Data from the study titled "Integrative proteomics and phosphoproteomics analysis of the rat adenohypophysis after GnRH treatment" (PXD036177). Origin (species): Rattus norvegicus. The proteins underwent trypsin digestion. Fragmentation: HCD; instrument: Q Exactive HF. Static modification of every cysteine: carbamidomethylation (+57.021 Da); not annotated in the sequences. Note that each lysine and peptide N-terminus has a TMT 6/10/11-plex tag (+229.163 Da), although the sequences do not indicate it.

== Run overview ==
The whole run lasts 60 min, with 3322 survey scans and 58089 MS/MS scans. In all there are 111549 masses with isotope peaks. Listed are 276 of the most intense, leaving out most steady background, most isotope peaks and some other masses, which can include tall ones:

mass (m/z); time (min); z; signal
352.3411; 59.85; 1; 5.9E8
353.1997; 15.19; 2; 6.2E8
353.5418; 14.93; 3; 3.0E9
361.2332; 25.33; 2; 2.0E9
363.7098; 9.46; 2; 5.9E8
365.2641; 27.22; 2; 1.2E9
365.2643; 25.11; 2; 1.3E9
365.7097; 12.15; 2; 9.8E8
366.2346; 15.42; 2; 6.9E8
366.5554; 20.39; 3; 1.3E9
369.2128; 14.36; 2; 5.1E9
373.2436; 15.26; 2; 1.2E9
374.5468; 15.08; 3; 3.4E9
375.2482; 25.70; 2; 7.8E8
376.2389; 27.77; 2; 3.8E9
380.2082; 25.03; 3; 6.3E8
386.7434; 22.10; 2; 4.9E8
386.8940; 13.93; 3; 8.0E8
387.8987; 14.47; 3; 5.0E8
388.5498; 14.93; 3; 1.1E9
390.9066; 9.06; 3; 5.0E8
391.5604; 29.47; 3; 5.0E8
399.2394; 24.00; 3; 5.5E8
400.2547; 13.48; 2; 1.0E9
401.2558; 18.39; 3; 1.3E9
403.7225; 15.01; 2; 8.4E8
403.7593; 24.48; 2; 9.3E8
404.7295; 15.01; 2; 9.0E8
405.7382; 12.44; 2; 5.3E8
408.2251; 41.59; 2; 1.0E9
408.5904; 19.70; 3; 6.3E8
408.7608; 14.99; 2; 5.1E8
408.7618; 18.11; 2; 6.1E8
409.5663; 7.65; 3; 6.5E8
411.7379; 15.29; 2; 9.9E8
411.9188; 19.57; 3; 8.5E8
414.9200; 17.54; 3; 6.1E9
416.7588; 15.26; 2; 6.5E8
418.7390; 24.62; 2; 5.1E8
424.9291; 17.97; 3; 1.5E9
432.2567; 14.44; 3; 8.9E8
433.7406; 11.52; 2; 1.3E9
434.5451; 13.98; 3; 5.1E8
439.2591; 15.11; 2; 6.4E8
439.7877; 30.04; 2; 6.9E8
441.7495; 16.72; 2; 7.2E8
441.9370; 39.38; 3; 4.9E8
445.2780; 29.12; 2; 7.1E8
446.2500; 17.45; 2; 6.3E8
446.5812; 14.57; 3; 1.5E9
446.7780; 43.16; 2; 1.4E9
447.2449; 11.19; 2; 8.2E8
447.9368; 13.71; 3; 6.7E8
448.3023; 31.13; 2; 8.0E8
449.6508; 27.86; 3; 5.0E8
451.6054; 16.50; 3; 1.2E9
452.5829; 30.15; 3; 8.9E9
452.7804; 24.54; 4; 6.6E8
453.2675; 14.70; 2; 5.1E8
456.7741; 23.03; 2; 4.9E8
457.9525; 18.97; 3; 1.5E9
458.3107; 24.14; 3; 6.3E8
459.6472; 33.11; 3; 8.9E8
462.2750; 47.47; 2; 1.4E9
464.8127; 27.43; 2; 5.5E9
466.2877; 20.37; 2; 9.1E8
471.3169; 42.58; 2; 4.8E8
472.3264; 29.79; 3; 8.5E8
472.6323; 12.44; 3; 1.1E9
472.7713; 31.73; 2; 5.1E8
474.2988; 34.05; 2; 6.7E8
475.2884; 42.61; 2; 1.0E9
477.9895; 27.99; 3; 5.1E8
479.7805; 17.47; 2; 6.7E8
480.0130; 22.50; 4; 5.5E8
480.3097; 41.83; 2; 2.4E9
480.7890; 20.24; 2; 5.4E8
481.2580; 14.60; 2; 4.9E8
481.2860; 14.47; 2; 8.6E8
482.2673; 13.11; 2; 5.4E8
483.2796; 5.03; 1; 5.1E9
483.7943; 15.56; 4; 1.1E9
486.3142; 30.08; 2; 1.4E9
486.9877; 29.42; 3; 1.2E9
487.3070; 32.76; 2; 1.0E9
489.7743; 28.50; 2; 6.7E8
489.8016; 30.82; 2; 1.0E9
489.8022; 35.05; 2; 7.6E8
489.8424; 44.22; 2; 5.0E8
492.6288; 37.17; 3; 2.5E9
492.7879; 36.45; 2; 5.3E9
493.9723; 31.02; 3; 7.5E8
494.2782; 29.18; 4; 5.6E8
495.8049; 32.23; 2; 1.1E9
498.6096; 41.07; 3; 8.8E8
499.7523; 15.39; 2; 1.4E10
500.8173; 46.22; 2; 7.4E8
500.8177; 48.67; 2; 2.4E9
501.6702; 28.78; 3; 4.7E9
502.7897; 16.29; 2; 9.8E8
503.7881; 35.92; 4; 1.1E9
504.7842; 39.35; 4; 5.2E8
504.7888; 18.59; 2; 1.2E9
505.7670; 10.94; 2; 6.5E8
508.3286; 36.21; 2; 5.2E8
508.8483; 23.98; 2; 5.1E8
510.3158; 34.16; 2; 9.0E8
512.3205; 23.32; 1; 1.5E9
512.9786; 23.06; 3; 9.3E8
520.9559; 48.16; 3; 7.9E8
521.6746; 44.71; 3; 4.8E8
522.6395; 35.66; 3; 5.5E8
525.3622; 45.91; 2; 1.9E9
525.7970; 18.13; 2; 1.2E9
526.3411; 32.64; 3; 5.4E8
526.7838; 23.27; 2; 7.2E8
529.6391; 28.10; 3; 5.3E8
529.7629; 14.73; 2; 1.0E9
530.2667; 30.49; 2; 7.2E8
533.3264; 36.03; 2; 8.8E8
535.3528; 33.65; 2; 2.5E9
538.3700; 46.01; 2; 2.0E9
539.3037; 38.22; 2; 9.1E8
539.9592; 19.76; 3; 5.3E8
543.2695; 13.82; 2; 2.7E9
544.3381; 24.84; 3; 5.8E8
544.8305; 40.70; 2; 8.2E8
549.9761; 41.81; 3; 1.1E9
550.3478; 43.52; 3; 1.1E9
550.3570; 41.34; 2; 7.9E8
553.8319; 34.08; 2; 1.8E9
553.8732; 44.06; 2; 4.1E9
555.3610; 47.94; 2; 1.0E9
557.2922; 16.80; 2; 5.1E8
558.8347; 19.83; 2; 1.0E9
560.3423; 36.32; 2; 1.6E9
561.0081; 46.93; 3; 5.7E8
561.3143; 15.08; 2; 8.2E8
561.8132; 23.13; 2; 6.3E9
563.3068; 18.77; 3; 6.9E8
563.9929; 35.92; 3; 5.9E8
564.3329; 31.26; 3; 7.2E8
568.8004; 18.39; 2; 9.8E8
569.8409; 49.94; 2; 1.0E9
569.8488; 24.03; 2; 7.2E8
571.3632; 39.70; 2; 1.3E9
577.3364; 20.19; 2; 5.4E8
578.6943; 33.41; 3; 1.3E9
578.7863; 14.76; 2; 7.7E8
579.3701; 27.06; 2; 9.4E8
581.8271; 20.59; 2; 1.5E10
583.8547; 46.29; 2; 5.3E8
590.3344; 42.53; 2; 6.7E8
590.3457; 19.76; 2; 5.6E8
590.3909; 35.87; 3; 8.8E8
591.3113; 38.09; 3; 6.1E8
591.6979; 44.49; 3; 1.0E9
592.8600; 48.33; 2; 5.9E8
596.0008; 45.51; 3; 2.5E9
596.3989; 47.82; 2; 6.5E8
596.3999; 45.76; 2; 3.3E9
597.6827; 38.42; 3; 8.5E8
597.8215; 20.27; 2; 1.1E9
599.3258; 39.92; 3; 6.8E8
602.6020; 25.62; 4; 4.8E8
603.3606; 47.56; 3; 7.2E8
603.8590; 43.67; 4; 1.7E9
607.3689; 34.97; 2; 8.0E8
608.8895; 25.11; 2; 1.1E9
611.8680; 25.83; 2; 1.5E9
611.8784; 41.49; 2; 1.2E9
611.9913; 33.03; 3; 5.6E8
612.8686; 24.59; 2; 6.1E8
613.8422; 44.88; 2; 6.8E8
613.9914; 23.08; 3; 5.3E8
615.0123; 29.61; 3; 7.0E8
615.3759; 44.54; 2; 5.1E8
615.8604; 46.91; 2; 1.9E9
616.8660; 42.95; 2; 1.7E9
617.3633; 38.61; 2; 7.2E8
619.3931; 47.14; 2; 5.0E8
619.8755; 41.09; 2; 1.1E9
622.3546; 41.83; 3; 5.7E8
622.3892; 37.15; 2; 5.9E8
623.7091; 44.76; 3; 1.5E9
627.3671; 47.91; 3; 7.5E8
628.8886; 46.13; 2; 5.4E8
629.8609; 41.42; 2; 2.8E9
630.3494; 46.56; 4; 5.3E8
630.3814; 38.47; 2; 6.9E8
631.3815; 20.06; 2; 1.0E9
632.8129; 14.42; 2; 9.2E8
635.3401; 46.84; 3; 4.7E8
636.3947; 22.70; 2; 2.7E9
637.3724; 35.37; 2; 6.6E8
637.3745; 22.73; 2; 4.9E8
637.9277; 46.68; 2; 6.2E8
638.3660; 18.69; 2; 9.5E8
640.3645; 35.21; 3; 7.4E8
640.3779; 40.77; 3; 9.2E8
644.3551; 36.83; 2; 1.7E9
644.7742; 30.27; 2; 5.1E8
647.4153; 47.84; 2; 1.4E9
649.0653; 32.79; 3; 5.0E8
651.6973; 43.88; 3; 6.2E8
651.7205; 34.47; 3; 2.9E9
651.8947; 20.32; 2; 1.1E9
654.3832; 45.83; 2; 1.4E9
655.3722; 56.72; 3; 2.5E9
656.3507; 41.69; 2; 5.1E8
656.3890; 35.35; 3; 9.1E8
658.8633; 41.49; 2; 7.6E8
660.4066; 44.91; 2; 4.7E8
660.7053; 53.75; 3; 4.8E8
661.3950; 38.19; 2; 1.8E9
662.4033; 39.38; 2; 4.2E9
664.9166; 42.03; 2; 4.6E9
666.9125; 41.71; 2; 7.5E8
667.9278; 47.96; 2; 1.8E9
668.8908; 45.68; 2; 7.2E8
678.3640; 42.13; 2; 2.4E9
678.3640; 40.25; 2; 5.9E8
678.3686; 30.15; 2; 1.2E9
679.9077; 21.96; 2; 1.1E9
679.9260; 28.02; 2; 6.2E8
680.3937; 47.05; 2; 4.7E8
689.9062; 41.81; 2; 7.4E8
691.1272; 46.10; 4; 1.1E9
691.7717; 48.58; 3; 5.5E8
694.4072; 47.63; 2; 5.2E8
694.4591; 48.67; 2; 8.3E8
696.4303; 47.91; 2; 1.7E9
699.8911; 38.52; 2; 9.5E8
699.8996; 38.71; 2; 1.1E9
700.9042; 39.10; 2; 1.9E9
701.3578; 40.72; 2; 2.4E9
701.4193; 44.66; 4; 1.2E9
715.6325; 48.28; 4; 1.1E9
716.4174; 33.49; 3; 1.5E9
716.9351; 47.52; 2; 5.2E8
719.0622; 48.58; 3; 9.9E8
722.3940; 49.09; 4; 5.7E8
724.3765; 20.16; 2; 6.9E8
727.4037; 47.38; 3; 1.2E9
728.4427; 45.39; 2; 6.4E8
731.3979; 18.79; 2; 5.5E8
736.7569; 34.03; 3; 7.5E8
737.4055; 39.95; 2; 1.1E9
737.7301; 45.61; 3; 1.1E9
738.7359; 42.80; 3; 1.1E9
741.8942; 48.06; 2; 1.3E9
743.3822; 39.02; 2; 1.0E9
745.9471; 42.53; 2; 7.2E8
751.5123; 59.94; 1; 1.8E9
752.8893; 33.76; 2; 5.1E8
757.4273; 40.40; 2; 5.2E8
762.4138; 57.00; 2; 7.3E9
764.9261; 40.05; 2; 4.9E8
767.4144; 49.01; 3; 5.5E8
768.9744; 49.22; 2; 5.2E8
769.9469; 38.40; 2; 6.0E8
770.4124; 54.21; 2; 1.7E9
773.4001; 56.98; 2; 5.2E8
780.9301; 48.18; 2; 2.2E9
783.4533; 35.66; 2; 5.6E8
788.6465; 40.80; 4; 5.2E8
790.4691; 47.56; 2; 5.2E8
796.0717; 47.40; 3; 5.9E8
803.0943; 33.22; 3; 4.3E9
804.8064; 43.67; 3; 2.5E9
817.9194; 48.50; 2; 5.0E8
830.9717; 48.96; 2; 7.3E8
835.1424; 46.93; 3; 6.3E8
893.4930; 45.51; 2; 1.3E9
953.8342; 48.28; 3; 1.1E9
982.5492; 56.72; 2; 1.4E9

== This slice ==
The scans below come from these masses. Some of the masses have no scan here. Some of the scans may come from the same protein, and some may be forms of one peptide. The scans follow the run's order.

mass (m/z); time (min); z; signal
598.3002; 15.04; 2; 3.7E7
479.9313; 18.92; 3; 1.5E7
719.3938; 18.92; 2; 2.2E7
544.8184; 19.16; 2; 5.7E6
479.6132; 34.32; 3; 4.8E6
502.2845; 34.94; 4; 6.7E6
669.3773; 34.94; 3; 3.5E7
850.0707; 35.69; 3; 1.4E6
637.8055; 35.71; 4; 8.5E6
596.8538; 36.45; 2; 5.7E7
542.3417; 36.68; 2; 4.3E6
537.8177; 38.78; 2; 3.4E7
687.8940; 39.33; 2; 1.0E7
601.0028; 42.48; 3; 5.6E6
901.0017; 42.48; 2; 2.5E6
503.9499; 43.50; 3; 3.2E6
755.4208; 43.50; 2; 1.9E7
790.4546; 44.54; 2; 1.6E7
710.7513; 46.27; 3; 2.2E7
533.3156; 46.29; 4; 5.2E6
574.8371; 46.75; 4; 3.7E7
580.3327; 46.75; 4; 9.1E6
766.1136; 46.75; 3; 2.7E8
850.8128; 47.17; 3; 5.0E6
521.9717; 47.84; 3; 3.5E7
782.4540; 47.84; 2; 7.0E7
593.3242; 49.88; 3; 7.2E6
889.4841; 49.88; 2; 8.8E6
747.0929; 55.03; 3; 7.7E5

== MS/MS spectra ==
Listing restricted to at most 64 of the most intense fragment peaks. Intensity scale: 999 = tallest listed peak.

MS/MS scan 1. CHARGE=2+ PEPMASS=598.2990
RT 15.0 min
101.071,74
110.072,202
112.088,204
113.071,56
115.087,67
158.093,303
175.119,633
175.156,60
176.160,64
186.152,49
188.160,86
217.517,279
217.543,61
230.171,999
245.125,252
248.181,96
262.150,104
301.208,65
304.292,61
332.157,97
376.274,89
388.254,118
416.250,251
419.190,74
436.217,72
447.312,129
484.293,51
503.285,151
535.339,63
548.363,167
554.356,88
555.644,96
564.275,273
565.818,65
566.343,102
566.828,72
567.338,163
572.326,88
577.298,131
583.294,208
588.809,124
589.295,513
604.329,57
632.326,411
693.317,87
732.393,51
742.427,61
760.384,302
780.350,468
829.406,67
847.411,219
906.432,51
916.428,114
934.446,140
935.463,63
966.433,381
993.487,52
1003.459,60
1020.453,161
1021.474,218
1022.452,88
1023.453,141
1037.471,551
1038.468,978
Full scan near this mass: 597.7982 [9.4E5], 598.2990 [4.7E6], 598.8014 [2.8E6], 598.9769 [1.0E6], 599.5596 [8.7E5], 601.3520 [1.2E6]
Sequence: WSEQSSSR
Est. probability: 99%
Peak annotations:
  175.119 y1
  262.150 y2
  436.217 y4
  564.275 y5
  693.317 y6
  780.350 y7
  416.250 b1
  503.285 b2
  632.326 b3
  760.384 b4
  847.411 b5
  934.446 b6
  1021.474 b7
  158.093 y1-NH3
  245.125 y2-NH3
  332.157 y3-NH3
  419.190 y4-NH3
  829.406 b5-H2O
  916.428 b6-H2O
  1003.459 b7-H2O
  388.254 a1
  604.329 a3
  732.393 a4
  993.487 a7
  589.295 parent-H2O²⁺
  101.071 imm(Q)
  112.088 imm(R-NH3)
  230.171 cleaved tag

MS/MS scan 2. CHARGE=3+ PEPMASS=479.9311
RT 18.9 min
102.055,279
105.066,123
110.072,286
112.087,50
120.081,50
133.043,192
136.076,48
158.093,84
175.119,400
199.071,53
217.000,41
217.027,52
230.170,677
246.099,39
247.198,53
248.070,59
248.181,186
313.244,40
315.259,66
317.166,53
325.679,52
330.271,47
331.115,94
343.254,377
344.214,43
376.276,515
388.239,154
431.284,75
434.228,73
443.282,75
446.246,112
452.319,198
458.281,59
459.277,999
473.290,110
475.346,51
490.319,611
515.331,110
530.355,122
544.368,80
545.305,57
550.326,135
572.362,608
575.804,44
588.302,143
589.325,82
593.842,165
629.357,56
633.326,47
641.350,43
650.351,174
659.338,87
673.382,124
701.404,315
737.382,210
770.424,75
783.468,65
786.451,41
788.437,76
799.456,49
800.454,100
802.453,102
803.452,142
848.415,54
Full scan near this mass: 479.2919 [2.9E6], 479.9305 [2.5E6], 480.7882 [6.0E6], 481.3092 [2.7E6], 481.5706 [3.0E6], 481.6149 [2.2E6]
Sequence: SAAIESCNK
Est. probability: 99%
Peak annotations:
  376.276 y1
  490.319 y2
  650.351 y3
  325.679 y3²⁺
  737.382 y4
  388.239 b2
  459.277 b3
  572.362 b4
  701.404 b5
  788.437 b6
  473.290 y2-NH3
  633.326 y3-NH3
  317.166 y3-NH3²⁺
  848.415 y5-H2O
  770.424 b6-H2O
  431.284 a3
  544.368 a4
  248.070 internal SC
  102.055 imm(E)
  133.043 imm(C(cam))
  230.170 cleaved tag

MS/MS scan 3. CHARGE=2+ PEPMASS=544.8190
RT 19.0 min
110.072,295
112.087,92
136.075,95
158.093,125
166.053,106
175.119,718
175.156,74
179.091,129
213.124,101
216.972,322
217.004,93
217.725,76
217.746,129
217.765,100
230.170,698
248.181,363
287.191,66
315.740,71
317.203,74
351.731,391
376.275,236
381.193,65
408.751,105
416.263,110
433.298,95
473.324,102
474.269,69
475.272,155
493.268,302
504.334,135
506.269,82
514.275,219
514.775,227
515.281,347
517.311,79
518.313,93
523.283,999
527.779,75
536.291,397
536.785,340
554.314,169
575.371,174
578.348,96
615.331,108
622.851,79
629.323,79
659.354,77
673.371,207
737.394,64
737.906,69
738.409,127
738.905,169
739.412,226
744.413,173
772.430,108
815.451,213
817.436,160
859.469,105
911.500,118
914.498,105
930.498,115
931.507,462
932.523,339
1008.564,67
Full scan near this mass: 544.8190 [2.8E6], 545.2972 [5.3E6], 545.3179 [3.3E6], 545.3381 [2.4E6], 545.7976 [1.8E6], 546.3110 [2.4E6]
Sequence: SLGGEAAVR
Est. probability: 99%
Peak annotations:
  175.119 y1
  416.263 y4
  659.354 y7
  772.430 y8
  317.203 b1
  673.371 b5
  744.413 b6
  815.451 b7
  914.498 b8
  158.093 y1-NH3
  112.087 imm(R-NH3)
  230.170 cleaved tag

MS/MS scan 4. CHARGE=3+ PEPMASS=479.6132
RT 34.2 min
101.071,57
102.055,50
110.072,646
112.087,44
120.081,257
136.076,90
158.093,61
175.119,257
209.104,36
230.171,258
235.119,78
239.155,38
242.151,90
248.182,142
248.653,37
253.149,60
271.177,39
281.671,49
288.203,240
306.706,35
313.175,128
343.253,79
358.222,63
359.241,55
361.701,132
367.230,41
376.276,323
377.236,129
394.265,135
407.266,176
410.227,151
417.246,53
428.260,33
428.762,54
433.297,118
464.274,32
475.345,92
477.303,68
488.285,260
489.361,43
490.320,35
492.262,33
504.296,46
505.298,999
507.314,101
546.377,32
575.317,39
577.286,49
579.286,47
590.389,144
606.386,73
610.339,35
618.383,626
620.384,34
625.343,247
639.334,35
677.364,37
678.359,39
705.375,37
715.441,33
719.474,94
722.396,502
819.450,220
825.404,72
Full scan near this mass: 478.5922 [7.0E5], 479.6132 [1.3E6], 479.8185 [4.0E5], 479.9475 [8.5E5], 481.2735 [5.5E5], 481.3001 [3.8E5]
Sequence: FQIPPHAELR
Est. probability: 99%
Peak annotations:
  175.119 y1
  288.203 y2
  417.246 y3
  488.285 y4
  625.343 y5
  313.175 y5²⁺
  722.396 y6
  361.701 y6²⁺
  819.450 y7
  410.227 y7²⁺
  377.236 b1
  505.298 b2
  618.383 b3
  715.441 b4
  575.317 b8²⁺
  158.093 y1-NH3
  271.177 y2-NH3
  705.375 y6-NH3
  477.303 a2
  590.389 a3
  209.104 internal HA
  235.119 internal PH
  242.151 internal QI
  101.071 imm(Q)
  102.055 imm(E)
  110.072 imm(H)
  112.087 imm(R-NH3)
  120.081 imm(F)
  230.171 cleaved tag

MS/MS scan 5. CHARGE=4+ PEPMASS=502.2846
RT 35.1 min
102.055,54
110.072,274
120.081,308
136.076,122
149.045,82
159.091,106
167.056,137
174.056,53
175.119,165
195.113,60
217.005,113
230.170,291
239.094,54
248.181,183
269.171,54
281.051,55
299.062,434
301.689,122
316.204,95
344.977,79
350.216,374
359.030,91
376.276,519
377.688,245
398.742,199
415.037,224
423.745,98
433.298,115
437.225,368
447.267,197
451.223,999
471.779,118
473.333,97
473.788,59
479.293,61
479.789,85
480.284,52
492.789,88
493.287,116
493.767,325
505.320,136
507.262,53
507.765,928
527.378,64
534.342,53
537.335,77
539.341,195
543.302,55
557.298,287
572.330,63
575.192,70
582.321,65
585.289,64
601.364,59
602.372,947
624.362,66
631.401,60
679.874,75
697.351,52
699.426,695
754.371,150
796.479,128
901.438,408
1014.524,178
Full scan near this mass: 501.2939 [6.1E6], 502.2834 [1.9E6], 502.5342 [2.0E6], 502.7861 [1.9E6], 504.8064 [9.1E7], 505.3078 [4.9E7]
Sequence: HSQN[Deamidated]GFIVPPPPEK
Est. probability: 98%
Peak annotations:
  376.276 y1
  505.320 y2
  602.372 y3
  301.689 y3²⁺
  699.426 y4
  350.216 y4²⁺
  796.479 y5
  398.742 y5²⁺
  447.267 y6²⁺
  582.321 b3
  697.351 b4
  754.371 b5
  377.688 b5²⁺
  901.438 b6
  451.223 b6²⁺
  1014.524 b7
  507.765 b7²⁺
  557.298 b8²⁺
  195.113 internal PP
  102.055 imm(E)
  110.072 imm(H)
  120.081 imm(F)
  230.170 cleaved tag

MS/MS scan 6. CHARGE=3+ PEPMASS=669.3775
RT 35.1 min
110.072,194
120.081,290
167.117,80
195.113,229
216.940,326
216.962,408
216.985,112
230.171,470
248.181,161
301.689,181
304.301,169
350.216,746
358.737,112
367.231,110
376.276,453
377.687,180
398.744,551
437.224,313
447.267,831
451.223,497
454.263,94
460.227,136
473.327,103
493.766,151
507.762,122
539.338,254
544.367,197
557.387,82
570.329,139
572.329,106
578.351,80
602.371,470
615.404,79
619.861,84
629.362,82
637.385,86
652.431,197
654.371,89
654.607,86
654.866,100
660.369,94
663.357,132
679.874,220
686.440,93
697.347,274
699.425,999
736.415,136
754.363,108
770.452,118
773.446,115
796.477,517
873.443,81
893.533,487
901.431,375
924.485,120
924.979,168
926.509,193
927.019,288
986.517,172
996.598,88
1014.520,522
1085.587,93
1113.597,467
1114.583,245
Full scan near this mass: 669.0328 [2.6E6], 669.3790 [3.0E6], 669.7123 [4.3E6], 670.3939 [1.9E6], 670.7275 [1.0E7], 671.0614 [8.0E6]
The same neutral mass as scan 5, in a different charge state and at about the same time. Shared peaks include scan 5's y1, y3, y3²⁺, y4, y4²⁺, y5, y5²⁺ and y6²⁺.
Sequence: HSQN[Deamidated]GFIVPPPPEK
Est. probability: 95%
Peak annotations:
  376.276 y1
  602.371 y3
  301.689 y3²⁺
  699.425 y4
  350.216 y4²⁺
  796.477 y5
  398.744 y5²⁺
  893.533 y6
  447.267 y6²⁺
  367.231 b1
  454.263 b2
  697.347 b4
  754.363 b5
  377.687 b5²⁺
  901.431 b6
  451.223 b6²⁺
  1014.520 b7
  507.762 b7²⁺
  1113.597 b8
  873.443 a6
  167.117 internal PP-CO
  195.113 internal PP
  110.072 imm(H)
  120.081 imm(F)
  230.171 cleaved tag

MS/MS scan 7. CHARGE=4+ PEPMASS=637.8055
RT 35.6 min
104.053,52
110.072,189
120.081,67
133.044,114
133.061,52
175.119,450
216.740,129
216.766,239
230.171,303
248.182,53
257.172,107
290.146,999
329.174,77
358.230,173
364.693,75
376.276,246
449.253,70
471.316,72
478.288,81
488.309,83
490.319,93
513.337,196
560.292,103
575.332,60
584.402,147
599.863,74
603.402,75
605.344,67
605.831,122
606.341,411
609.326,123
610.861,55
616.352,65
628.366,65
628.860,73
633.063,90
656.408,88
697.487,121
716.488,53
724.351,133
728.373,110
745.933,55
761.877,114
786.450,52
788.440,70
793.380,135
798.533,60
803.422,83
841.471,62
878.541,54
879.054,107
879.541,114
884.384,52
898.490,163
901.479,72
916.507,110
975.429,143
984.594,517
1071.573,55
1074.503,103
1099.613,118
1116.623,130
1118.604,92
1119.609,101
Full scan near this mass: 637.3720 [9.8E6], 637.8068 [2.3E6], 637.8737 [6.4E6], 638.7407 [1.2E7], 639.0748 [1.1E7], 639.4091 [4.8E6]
Sequence: FTMDCAAPTIHVYEQHENR
Est. probability: 90%
Peak annotations:
  175.119 y1
  975.429 y7
  1074.503 y8
  761.877 y12²⁺
  478.288 b2
  609.326 b3
  724.351 b4
  884.384 b5
  104.053 imm(M)
  110.072 imm(H)
  120.081 imm(F)
  133.044 imm(C(cam))
  230.171 cleaved tag
Further peaks fit a co-eluting peptide: QLLLTADDR, charge 2, m/z 637.37; its peaks: y2 290.146, b2 471.316, b3 584.402, b4 697.487, b5 798.533, y7 803.422, y8 916.507, b7 984.594

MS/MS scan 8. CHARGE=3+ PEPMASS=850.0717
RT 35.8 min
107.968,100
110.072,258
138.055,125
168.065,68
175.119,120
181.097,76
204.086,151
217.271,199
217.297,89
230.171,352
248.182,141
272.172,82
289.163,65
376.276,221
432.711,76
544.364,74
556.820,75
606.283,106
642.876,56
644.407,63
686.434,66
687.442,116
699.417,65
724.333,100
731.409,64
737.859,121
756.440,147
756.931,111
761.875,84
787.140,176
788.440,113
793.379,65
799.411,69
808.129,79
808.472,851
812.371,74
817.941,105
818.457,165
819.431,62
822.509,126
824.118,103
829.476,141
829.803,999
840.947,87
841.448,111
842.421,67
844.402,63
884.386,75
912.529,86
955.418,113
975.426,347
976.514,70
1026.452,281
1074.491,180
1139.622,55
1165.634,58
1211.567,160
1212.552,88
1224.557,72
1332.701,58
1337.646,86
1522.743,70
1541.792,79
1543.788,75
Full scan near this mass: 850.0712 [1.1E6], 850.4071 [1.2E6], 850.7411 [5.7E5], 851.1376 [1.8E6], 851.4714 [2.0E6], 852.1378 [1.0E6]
Same neutral mass as scan 7, at another charge and at about the same time. Shared peaks include scan 7's b5, y1, y7, y8 and y12²⁺.
Sequence: FTMDCAAPTIHVYEQHENR
Est. probability: 99%
Peak annotations:
  175.119 y1
  289.163 y2
  812.371 y6
  975.426 y7
  1074.491 y8
  1211.567 y9
  606.283 y9²⁺
  1522.743 y12
  761.875 y12²⁺
  884.386 b5
  955.418 b6
  1026.452 b7
  1224.557 b9
  1337.646 b10
  737.859 b11²⁺
  844.402 parent-NH3³⁺
  110.072 imm(H)
  230.171 cleaved tag

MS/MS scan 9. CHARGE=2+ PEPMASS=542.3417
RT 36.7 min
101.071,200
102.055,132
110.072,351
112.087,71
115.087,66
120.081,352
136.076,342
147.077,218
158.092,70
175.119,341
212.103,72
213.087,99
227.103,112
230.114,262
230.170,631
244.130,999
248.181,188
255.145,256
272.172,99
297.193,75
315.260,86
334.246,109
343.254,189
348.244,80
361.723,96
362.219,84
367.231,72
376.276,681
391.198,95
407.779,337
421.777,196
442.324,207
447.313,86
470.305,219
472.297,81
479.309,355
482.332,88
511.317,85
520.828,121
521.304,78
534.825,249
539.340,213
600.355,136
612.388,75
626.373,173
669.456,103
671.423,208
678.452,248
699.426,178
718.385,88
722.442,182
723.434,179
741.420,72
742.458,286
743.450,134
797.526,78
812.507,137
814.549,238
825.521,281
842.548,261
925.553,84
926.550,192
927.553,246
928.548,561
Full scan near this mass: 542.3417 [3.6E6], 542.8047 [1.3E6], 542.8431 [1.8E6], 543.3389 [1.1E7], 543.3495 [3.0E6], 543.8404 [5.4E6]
Sequence: LEQVLPR
Est. probability: 90%
Peak annotations:
  175.119 y1
  272.172 y2
  612.388 y5
  741.420 y6
  343.254 b1
  472.297 b2
  600.355 b3
  699.426 b4
  812.507 b5
  158.092 y1-NH3
  255.145 y2-NH3
  315.260 a1
  101.071 imm(Q)
  102.055 imm(E)
  112.087 imm(R-NH3)
  230.170 cleaved tag

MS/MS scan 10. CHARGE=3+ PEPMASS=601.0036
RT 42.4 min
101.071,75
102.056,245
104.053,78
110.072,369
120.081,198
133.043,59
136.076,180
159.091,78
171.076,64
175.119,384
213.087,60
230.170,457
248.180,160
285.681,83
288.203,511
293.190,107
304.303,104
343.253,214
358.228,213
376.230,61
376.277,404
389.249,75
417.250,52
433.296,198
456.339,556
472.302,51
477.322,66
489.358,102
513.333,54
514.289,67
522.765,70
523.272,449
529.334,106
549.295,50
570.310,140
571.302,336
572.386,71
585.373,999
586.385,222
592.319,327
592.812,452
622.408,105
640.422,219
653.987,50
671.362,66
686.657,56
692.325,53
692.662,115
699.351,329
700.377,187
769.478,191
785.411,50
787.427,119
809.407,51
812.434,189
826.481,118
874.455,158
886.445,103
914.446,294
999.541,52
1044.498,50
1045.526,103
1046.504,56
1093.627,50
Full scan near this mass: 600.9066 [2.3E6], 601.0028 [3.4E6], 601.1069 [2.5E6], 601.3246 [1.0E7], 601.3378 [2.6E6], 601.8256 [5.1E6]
Sequence: LLPSEGTSSDPVTLR
Est. probability: 99%
Peak annotations:
  175.119 y1
  288.203 y2
  389.249 y3
  585.373 y5
  293.190 y5²⁺
  787.427 y7
  874.455 y8
  343.253 b1
  456.339 b2
  640.422 b4
  769.478 b5
  826.481 b6
  622.408 b4-H2O
  102.056 imm(E)
  230.170 cleaved tag

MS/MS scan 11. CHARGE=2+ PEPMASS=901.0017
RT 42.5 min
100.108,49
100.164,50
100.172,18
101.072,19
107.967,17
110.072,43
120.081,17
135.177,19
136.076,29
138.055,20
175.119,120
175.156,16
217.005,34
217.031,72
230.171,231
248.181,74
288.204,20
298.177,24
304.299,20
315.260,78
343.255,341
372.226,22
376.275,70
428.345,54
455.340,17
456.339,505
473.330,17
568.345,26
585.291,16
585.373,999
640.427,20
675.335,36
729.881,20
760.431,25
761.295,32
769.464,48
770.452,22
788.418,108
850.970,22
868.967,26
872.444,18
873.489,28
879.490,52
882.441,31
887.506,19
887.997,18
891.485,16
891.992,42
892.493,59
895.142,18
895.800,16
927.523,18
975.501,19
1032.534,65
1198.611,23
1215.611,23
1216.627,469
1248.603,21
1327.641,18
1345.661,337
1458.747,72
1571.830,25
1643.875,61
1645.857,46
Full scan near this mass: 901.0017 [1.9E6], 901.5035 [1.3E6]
The same neutral mass as scan 10, in a different charge state and at about the same time. Recurring here: scan 10's b1, b2, b4, b5, y1, y2 and y5.
Sequence: LLPSEGTSSDPVTLR
Est. probability: 99%
Peak annotations:
  175.119 y1
  288.204 y2
  585.373 y5
  1032.534 y10
  1248.603 y12
  1345.661 y13
  1458.747 y14
  729.881 y14²⁺
  343.255 b1
  456.339 b2
  640.427 b4
  769.464 b5
  1216.627 b10
  372.226 y3-NH3
  568.345 y5-NH3
  1327.641 y13-H2O
  1198.611 b10-H2O
  315.260 a1
  428.345 a2
  891.992 parent-H2O²⁺
  892.493 parent-NH3²⁺
  298.177 internal LPS
  230.171 cleaved tag

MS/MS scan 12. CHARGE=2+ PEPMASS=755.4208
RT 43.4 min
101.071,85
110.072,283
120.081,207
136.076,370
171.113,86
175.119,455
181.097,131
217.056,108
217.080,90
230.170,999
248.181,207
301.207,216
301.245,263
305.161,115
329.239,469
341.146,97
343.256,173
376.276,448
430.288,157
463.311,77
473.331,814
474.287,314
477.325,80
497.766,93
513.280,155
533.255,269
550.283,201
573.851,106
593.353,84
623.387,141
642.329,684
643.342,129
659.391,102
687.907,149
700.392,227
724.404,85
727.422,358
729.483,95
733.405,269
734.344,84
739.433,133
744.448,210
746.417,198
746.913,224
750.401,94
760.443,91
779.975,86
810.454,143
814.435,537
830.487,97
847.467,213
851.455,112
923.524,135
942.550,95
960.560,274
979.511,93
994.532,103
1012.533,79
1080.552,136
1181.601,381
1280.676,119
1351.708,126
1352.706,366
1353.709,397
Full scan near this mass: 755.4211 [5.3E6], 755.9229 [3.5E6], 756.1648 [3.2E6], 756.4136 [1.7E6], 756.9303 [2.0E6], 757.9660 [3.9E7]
Sequence: VTTQTSLPMFR
Est. probability: 99%
Peak annotations:
  175.119 y1
  550.283 y4
  750.401 y6
  851.455 y7
  979.511 y8
  1080.552 y9
  1181.601 y10
  329.239 b1
  430.288 b2
  659.391 b4
  760.443 b5
  847.467 b6
  960.560 b7
  305.161 y2-NH3
  533.255 y4-NH3
  942.550 b7-H2O
  301.245 a1
  746.417 parent-H2O²⁺
  746.913 parent-NH3²⁺
  101.071 imm(Q)
  120.081 imm(F)
  230.170 cleaved tag

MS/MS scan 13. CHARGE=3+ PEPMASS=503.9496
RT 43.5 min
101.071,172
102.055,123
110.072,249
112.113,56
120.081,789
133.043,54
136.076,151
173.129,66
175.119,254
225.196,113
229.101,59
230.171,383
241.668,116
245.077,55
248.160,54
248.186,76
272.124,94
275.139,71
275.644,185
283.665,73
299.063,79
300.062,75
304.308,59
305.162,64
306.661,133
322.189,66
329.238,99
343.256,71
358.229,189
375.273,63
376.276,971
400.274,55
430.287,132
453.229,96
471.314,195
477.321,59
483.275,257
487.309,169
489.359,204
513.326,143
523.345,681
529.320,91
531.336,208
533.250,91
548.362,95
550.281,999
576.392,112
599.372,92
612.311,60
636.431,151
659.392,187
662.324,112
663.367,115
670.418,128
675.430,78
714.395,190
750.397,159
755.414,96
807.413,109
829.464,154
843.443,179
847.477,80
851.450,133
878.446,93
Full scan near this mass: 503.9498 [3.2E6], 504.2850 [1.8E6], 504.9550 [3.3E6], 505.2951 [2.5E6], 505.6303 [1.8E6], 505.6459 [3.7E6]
Same neutral mass as scan 12, in a different charge state and at about the same time. The peaks in common include that scan's b1, b2, b4, b6, y1, y4, y6 and y7.
Sequence: VTTQTSLPMFR
Est. probability: 99%
Peak annotations:
  175.119 y1
  322.189 y2
  453.229 y3
  550.281 y4
  275.644 y4²⁺
  663.367 y5
  750.397 y6
  851.450 y7
  329.238 b1
  430.287 b2
  531.336 b3
  659.392 b4
  847.477 b6
  305.162 y2-NH3
  533.250 y4-NH3
  513.326 b3-H2O
  829.464 b6-H2O
  755.414 parent²⁺
  101.071 imm(Q)
  120.081 imm(F)
  230.171 cleaved tag

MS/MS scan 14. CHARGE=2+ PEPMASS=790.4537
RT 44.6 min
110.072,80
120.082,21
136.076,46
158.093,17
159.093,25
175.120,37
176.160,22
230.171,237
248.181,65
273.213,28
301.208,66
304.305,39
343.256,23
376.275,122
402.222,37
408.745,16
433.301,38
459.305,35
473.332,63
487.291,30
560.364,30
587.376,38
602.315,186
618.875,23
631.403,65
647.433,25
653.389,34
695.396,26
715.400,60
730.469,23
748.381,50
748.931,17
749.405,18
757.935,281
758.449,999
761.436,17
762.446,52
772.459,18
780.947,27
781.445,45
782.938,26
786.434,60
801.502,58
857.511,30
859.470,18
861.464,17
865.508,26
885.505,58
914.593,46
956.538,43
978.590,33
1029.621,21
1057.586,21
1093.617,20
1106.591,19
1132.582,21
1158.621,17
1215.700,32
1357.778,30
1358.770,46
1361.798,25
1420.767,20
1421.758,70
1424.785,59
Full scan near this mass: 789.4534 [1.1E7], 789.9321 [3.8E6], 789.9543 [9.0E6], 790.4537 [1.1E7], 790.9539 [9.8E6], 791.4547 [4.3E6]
Sequence: AWDIAVATM[Oxidation]K
Est. probability: 99%
Peak annotations:
  376.275 y1
  695.396 y4
  865.508 y6
  978.590 y7
  1093.617 y8
  301.208 b1
  487.291 b2
  602.315 b3
  715.400 b4
  786.434 b5
  885.505 b6
  956.538 b7
  1057.586 b8
  560.364 y3-CH4SO
  631.403 y4-CH4SO
  730.469 y5-CH4SO
  801.502 y6-CH4SO
  914.593 y7-CH4SO
  1029.621 y8-CH4SO
  1215.700 y9-CH4SO
  273.213 a1
  857.511 a6
  758.449 parent-CH4SO²⁺
  781.445 parent-H2O²⁺
  159.093 imm(W)
  230.171 cleaved tag

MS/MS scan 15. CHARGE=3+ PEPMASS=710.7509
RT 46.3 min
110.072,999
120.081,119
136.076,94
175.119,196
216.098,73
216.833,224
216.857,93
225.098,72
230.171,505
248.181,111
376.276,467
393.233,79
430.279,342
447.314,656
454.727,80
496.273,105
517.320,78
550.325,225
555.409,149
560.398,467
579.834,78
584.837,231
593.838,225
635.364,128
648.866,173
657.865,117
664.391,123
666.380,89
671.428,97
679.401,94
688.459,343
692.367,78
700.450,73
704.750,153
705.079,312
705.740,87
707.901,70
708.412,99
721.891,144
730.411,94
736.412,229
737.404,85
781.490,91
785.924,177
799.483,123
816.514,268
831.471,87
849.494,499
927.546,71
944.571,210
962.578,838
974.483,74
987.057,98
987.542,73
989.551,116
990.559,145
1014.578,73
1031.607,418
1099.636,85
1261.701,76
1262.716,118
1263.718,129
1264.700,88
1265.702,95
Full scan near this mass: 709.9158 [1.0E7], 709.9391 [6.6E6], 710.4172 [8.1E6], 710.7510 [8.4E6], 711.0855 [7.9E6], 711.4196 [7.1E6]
Sequence: YLETLLHSQQQLAK
Est. probability: 99%
Peak annotations:
  376.276 y1
  447.314 y2
  560.398 y3
  688.459 y4
  816.514 y5
  944.571 y6
  1031.607 y7
  584.837 y8²⁺
  393.233 b1
  635.364 b3
  736.412 b4
  849.494 b5
  962.578 b6
  1099.636 b7
  550.325 b7²⁺
  593.838 b8²⁺
  657.865 b9²⁺
  721.891 b10²⁺
  785.924 b11²⁺
  671.428 y4-NH3
  799.483 y5-NH3
  927.546 y6-NH3
  1014.578 y7-NH3
  648.866 b9-H2O²⁺
  708.412 a4
  704.750 parent-H2O³⁺
  705.079 parent-NH3³⁺
  216.098 internal SQ
  225.098 internal HS
  110.072 imm(H)
  136.076 imm(Y)
  230.171 cleaved tag
Further peaks fit a co-eluting peptide: STVFPLDGVVR, charge 2, m/z 709.92; its peaks: y1 175.119, y4 430.279, b3 517.320, b4 664.391, b7 989.551

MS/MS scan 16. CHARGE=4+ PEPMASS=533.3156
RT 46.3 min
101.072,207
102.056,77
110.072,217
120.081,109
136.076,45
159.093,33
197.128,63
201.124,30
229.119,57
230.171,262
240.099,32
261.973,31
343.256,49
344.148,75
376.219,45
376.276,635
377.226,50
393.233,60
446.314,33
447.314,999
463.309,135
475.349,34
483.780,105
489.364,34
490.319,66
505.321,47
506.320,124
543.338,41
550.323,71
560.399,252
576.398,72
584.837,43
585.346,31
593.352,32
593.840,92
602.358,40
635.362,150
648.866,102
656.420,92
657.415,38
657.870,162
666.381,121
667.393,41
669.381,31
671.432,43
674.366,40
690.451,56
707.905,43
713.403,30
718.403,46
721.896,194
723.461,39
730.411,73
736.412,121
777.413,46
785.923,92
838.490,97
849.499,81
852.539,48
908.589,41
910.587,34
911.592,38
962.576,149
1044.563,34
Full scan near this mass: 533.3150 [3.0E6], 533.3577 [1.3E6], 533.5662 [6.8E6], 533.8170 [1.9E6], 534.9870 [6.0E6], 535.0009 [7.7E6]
The same neutral mass as scan 15, in a different charge state and at about the same time. Shared peaks include scan 15's b8²⁺, b9²⁺, b10²⁺, b11²⁺, y1, y2, y3 and y8²⁺.
Sequence: YLETLLHSQQQLAK
Est. probability: 99%
Peak annotations:
  376.276 y1
  447.314 y2
  560.399 y3
  584.837 y8²⁺
  393.233 b1
  506.320 b2
  635.362 b3
  736.412 b4
  849.499 b5
  962.576 b6
  550.323 b7²⁺
  593.840 b8²⁺
  657.870 b9²⁺
  721.896 b10²⁺
  785.923 b11²⁺
  671.432 y4-NH3
  718.403 b4-H2O
  648.866 b9-H2O²⁺
  777.413 b11-NH3²⁺
  101.072 imm(Q)
  102.056 imm(E)
  110.072 imm(H)
  136.076 imm(Y)
  230.171 cleaved tag

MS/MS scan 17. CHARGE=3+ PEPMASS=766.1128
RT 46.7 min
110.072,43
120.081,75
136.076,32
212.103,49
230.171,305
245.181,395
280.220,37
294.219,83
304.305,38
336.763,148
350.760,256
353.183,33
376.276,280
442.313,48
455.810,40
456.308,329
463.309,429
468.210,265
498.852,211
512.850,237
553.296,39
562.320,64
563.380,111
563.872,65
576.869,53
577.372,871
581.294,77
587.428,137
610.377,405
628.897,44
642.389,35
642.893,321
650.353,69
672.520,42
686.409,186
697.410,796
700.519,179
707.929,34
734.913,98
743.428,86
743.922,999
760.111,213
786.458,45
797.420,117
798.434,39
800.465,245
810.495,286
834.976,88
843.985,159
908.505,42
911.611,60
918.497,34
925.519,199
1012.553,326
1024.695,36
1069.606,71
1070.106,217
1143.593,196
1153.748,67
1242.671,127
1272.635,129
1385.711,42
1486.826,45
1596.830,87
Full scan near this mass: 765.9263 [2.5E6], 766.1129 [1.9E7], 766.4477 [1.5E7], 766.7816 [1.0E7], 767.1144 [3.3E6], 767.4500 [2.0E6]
Sequence: KIPNIEMSDLSFSK
Est. probability: 99%
Peak annotations:
  376.276 y1
  463.309 y2
  610.377 y3
  697.410 y4
  810.495 y5
  925.519 y6
  1012.553 y7
  1143.593 y8
  1272.635 y9
  1385.711 y10
  1596.830 y12
  587.428 b1
  294.219 b1²⁺
  700.519 b2
  350.760 b2²⁺
  911.611 b4
  456.308 b4²⁺
  1024.695 b5
  512.850 b5²⁺
  577.372 b6²⁺
  642.893 b7²⁺
  686.409 b8²⁺
  1486.826 b9
  743.922 b9²⁺
  800.465 b10²⁺
  843.985 b11²⁺
  734.913 b9-H2O²⁺
  834.976 b11-H2O²⁺
  672.520 a2
  760.111 parent-H2O³⁺
  212.103 internal PN
  120.081 imm(F)
  230.171 cleaved tag

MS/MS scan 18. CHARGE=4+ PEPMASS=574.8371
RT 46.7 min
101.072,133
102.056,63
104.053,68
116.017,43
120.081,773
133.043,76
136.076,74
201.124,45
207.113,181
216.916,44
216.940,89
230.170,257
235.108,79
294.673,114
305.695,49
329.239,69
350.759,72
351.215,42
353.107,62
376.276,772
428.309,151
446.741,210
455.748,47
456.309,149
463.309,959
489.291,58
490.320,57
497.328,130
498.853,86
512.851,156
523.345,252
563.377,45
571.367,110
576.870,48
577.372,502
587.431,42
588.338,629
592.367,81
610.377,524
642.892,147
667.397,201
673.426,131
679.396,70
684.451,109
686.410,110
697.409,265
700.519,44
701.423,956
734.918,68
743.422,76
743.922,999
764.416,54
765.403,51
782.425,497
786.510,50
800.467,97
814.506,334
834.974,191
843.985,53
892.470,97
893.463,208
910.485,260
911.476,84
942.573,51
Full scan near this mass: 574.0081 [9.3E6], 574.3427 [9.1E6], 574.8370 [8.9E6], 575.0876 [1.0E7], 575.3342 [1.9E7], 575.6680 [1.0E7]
The same neutral mass as scan 17, in a different charge state and at about the same time. Recurring here: scan 17's b8²⁺, b9²⁺, b10²⁺, b11²⁺, y1, y2, y3 and y4.
Sequence: KIPNIEMSDLSFSK
Est. probability: 99%
Peak annotations:
  376.276 y1
  463.309 y2
  610.377 y3
  305.695 y3²⁺
  697.409 y4
  587.431 b1
  700.519 b2
  350.759 b2²⁺
  456.309 b4²⁺
  512.851 b5²⁺
  577.372 b6²⁺
  642.892 b7²⁺
  686.410 b8²⁺
  743.922 b9²⁺
  800.467 b10²⁺
  843.985 b11²⁺
  592.367 y3-H2O
  679.396 y4-H2O
  734.918 b9-H2O²⁺
  834.974 b11-H2O²⁺
  201.124 internal LS
  207.113 internal SF-CO
  235.108 internal SF
  102.056 imm(E)
  104.053 imm(M)
  120.081 imm(F)
  230.170 cleaved tag

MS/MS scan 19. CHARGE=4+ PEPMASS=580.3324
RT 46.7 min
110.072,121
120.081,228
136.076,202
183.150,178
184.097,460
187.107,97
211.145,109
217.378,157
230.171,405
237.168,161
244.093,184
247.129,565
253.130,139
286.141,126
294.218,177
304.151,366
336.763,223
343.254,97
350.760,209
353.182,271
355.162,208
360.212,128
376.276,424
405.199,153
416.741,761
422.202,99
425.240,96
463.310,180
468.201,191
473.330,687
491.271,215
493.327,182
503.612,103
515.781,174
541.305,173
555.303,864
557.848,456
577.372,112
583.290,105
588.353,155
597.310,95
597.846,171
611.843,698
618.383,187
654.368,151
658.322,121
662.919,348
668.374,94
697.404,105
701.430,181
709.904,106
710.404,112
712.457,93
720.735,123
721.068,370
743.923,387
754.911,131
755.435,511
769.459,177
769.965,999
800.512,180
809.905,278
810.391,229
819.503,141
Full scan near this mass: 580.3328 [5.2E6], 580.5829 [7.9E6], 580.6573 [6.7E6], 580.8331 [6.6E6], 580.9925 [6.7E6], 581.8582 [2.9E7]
Sequence: KIPNIEMSDLSFSK and a sodium ion in place of a proton (+21.982 Da), position not fixed by the fragments
Est. probability: 40%
Peak annotations:
  376.276 y1
  463.310 y2
  697.404 y4
  583.290 y8²⁺
  809.905 y12²⁺
  294.218 b1²⁺
  350.760 b2²⁺
  577.372 b6²⁺
  754.911 b9²⁺
  120.081 imm(F)
  230.171 cleaved tag

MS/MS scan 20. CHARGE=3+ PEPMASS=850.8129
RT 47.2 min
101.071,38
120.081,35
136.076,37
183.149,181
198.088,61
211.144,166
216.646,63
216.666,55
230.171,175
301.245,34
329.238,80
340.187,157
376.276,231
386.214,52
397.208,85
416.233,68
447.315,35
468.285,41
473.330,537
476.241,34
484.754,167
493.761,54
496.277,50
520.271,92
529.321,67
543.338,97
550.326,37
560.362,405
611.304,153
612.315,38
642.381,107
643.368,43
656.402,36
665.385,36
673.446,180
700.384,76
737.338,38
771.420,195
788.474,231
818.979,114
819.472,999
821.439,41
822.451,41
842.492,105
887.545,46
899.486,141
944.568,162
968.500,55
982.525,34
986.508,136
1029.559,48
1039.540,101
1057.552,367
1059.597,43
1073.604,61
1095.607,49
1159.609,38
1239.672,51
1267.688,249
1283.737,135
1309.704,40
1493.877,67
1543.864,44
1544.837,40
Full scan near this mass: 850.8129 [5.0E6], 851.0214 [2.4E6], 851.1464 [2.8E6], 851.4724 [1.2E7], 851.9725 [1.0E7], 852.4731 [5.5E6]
Sequence: VAENGAQSAPLPLEGVDISPK
Est. probability: 99%
Peak annotations:
  376.276 y1
  473.330 y2
  560.362 y3
  673.446 y4
  788.474 y5
  887.545 y6
  944.568 y7
  1073.604 y8
  1283.737 y10
  642.381 y10²⁺
  1493.877 y12
  329.238 b1
  529.321 b3
  643.368 b4
  700.384 b5
  771.420 b6
  899.486 b7
  986.508 b8
  1057.552 b9
  1267.688 b11
  543.338 y3-NH3
  968.500 b8-H2O
  1039.540 b9-H2O
  301.245 a1
  1029.559 a9
  183.149 internal PL-CO
  211.144 internal PL
  340.187 internal PLE
  397.208 internal PLEG
  496.277 internal PLEGV
  550.326 internal PLPLE
  611.304 internal PLEGVD
  101.071 imm(Q)
  230.171 cleaved tag

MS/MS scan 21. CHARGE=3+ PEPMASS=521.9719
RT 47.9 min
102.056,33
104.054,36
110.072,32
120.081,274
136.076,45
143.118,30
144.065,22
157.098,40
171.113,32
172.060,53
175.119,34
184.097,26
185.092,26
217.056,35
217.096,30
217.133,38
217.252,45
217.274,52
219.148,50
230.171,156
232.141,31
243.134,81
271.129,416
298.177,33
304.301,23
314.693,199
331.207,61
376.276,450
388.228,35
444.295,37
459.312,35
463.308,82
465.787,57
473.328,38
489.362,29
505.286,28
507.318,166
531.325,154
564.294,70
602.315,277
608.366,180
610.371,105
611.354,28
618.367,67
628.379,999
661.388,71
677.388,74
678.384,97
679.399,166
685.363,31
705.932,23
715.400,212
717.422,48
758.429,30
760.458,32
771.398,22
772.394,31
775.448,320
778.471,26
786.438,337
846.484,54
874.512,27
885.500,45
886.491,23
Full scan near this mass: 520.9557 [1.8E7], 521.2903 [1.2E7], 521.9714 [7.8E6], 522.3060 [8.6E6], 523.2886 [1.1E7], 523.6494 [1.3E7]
Against scan 14, this peptide measures about 16.00 Da lighter. Recurring here: scan 14's b3, b4, b5, b6 and y1. Moved by the same mass: scan 14's y4 to 679.399.
Sequence: AWDIAVATMK
Est. probability: 99%
Peak annotations:
  376.276 y1
  507.318 y2
  608.366 y3
  679.399 y4
  778.471 y5
  602.315 b3
  715.400 b4
  786.438 b5
  885.500 b6
  661.388 y4-H2O
  760.458 y5-H2O
  104.054 imm(M)
  230.171 cleaved tag

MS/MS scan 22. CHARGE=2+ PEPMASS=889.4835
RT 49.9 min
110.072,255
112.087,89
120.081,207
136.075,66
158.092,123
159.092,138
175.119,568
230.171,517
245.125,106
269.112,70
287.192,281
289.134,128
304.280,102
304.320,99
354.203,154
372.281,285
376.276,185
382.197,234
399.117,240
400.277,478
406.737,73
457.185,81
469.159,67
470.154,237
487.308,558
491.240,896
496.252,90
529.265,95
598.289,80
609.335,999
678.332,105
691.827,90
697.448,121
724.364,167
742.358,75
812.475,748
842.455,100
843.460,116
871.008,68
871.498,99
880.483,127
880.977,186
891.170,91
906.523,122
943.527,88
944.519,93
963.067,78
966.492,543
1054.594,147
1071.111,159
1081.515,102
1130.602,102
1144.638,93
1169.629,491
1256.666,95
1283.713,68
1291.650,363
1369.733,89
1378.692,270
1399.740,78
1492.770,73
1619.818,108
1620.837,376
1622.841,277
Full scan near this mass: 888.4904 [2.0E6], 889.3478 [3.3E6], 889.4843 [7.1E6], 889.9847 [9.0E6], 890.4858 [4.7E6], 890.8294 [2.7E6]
Sequence: GISPLDIEDLSFSR
Est. probability: 99%
Peak annotations:
  175.119 y1
  496.252 y4
  609.335 y5
  724.364 y6
  966.492 y8
  1081.515 y9
  1291.650 y11
  1378.692 y12
  287.192 b1
  400.277 b2
  487.308 b3
  697.448 b5
  812.475 b6
  1054.594 b8
  1169.629 b9
  1369.733 b11
  158.092 y1-NH3
  245.125 y2-NH3
  372.281 a2
  880.483 parent-H2O²⁺
  880.977 parent-NH3²⁺
  112.087 imm(R-NH3)
  120.081 imm(F)
  230.171 cleaved tag

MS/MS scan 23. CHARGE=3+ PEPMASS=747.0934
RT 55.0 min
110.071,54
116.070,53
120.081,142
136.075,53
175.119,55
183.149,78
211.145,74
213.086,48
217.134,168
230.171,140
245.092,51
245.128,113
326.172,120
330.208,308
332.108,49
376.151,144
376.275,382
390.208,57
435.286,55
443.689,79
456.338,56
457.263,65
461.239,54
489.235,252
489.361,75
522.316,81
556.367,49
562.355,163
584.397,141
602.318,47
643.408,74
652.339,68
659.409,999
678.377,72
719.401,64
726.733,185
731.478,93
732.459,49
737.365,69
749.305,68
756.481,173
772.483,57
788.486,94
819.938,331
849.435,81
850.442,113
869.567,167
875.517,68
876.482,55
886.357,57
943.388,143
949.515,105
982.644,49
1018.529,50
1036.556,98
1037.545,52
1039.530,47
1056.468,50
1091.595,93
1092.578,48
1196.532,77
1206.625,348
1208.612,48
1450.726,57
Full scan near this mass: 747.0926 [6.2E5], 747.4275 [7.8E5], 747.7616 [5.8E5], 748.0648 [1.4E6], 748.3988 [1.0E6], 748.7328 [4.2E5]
Sequence: no reliable match
Part of the spectrum fits: NIVSLLLGM[Oxidation]LGHDEDNTR, charge 3, m/z 748.07; its peaks: y1 175.119, y3 390.208, b3 556.367, y6 749.305, b5 756.481, b6 869.567, y8 943.388, b7 982.644, y9 1056.468

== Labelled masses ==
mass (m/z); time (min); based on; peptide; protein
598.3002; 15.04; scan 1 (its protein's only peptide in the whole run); WSEQSSSR; Arfgap3 (rests on one peptide)
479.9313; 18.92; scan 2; SAAIESCNK; Fkbp4
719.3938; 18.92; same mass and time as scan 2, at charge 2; SAAIESCNK; Fkbp4
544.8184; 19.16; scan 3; SLGGEAAVR; Ift172
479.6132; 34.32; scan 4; FQIPPHAELR; Fkbp4
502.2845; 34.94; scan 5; HSQN[Deamidated]GFIVPPPPEK; Snx1
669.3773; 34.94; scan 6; HSQN[Deamidated]GFIVPPPPEK; Snx1
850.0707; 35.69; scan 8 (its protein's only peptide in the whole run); FTMDCAAPTIHVYEQHENR; Emc8 (rests on one peptide)
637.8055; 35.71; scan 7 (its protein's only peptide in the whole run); FTMDCAAPTIHVYEQHENR; Emc8 (rests on one peptide)
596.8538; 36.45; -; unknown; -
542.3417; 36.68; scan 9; LEQVLPR; Ift172
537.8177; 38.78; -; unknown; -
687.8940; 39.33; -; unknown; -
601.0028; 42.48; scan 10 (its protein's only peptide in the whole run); LLPSEGTSSDPVTLR; Amfr (rests on one peptide)
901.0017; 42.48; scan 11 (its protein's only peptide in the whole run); LLPSEGTSSDPVTLR; Amfr (rests on one peptide)
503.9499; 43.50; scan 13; VTTQTSLPMFR; Snx1
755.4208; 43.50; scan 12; VTTQTSLPMFR; Snx1
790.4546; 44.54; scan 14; AWDIAVATM[Oxidation]K; Fkbp4
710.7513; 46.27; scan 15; YLETLLHSQQQLAK; Snx1
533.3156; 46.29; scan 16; YLETLLHSQQQLAK; Snx1
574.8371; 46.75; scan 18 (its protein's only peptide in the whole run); KIPNIEMSDLSFSK; B2m (rests on one peptide)
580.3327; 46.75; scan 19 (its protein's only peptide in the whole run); KIPNIEMSDLSFSK with a sodium ion in place of a proton (+21.982 Da); the site is not settled (only a guess); B2m, if the peptide is right (rests on one peptide)
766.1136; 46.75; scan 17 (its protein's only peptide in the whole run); KIPNIEMSDLSFSK; B2m (rests on one peptide)
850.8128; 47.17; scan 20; VAENGAQSAPLPLEGVDISPK; Fkbp4
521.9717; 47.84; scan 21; AWDIAVATMK; Fkbp4
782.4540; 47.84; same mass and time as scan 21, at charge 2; AWDIAVATMK; Fkbp4
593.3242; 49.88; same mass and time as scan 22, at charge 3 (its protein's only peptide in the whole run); GISPLDIEDLSFSR; Paep (rests on one peptide)
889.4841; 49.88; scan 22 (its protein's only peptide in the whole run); GISPLDIEDLSFSR; Paep (rests on one peptide)
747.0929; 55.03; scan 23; unknown; -

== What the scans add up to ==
- Scans 2, 4, 14, 20 and 21: 4 peptides of Peptidyl-prolyl cis-trans isomerase FKBP4 (Fkbp4, Q9QVC8). These scans cover residues 8-28, 89-98, 235-244 and 336-344 of its 458 residues.
- Scans 3 and 9: 2 peptides of Intraflagellar transport protein 172 homolog (Ift172, Q9JKU3). These scans cover residues 1097-1105 and 1658-1664 of its 1749 residues.
- Scans 5, 6, 12, 13, 15 and 16: 3 peptides of Sorting nexin-1 (Snx1, Q99N27). These scans cover residues 167-177, 201-214 and 496-509 of its 522 residues.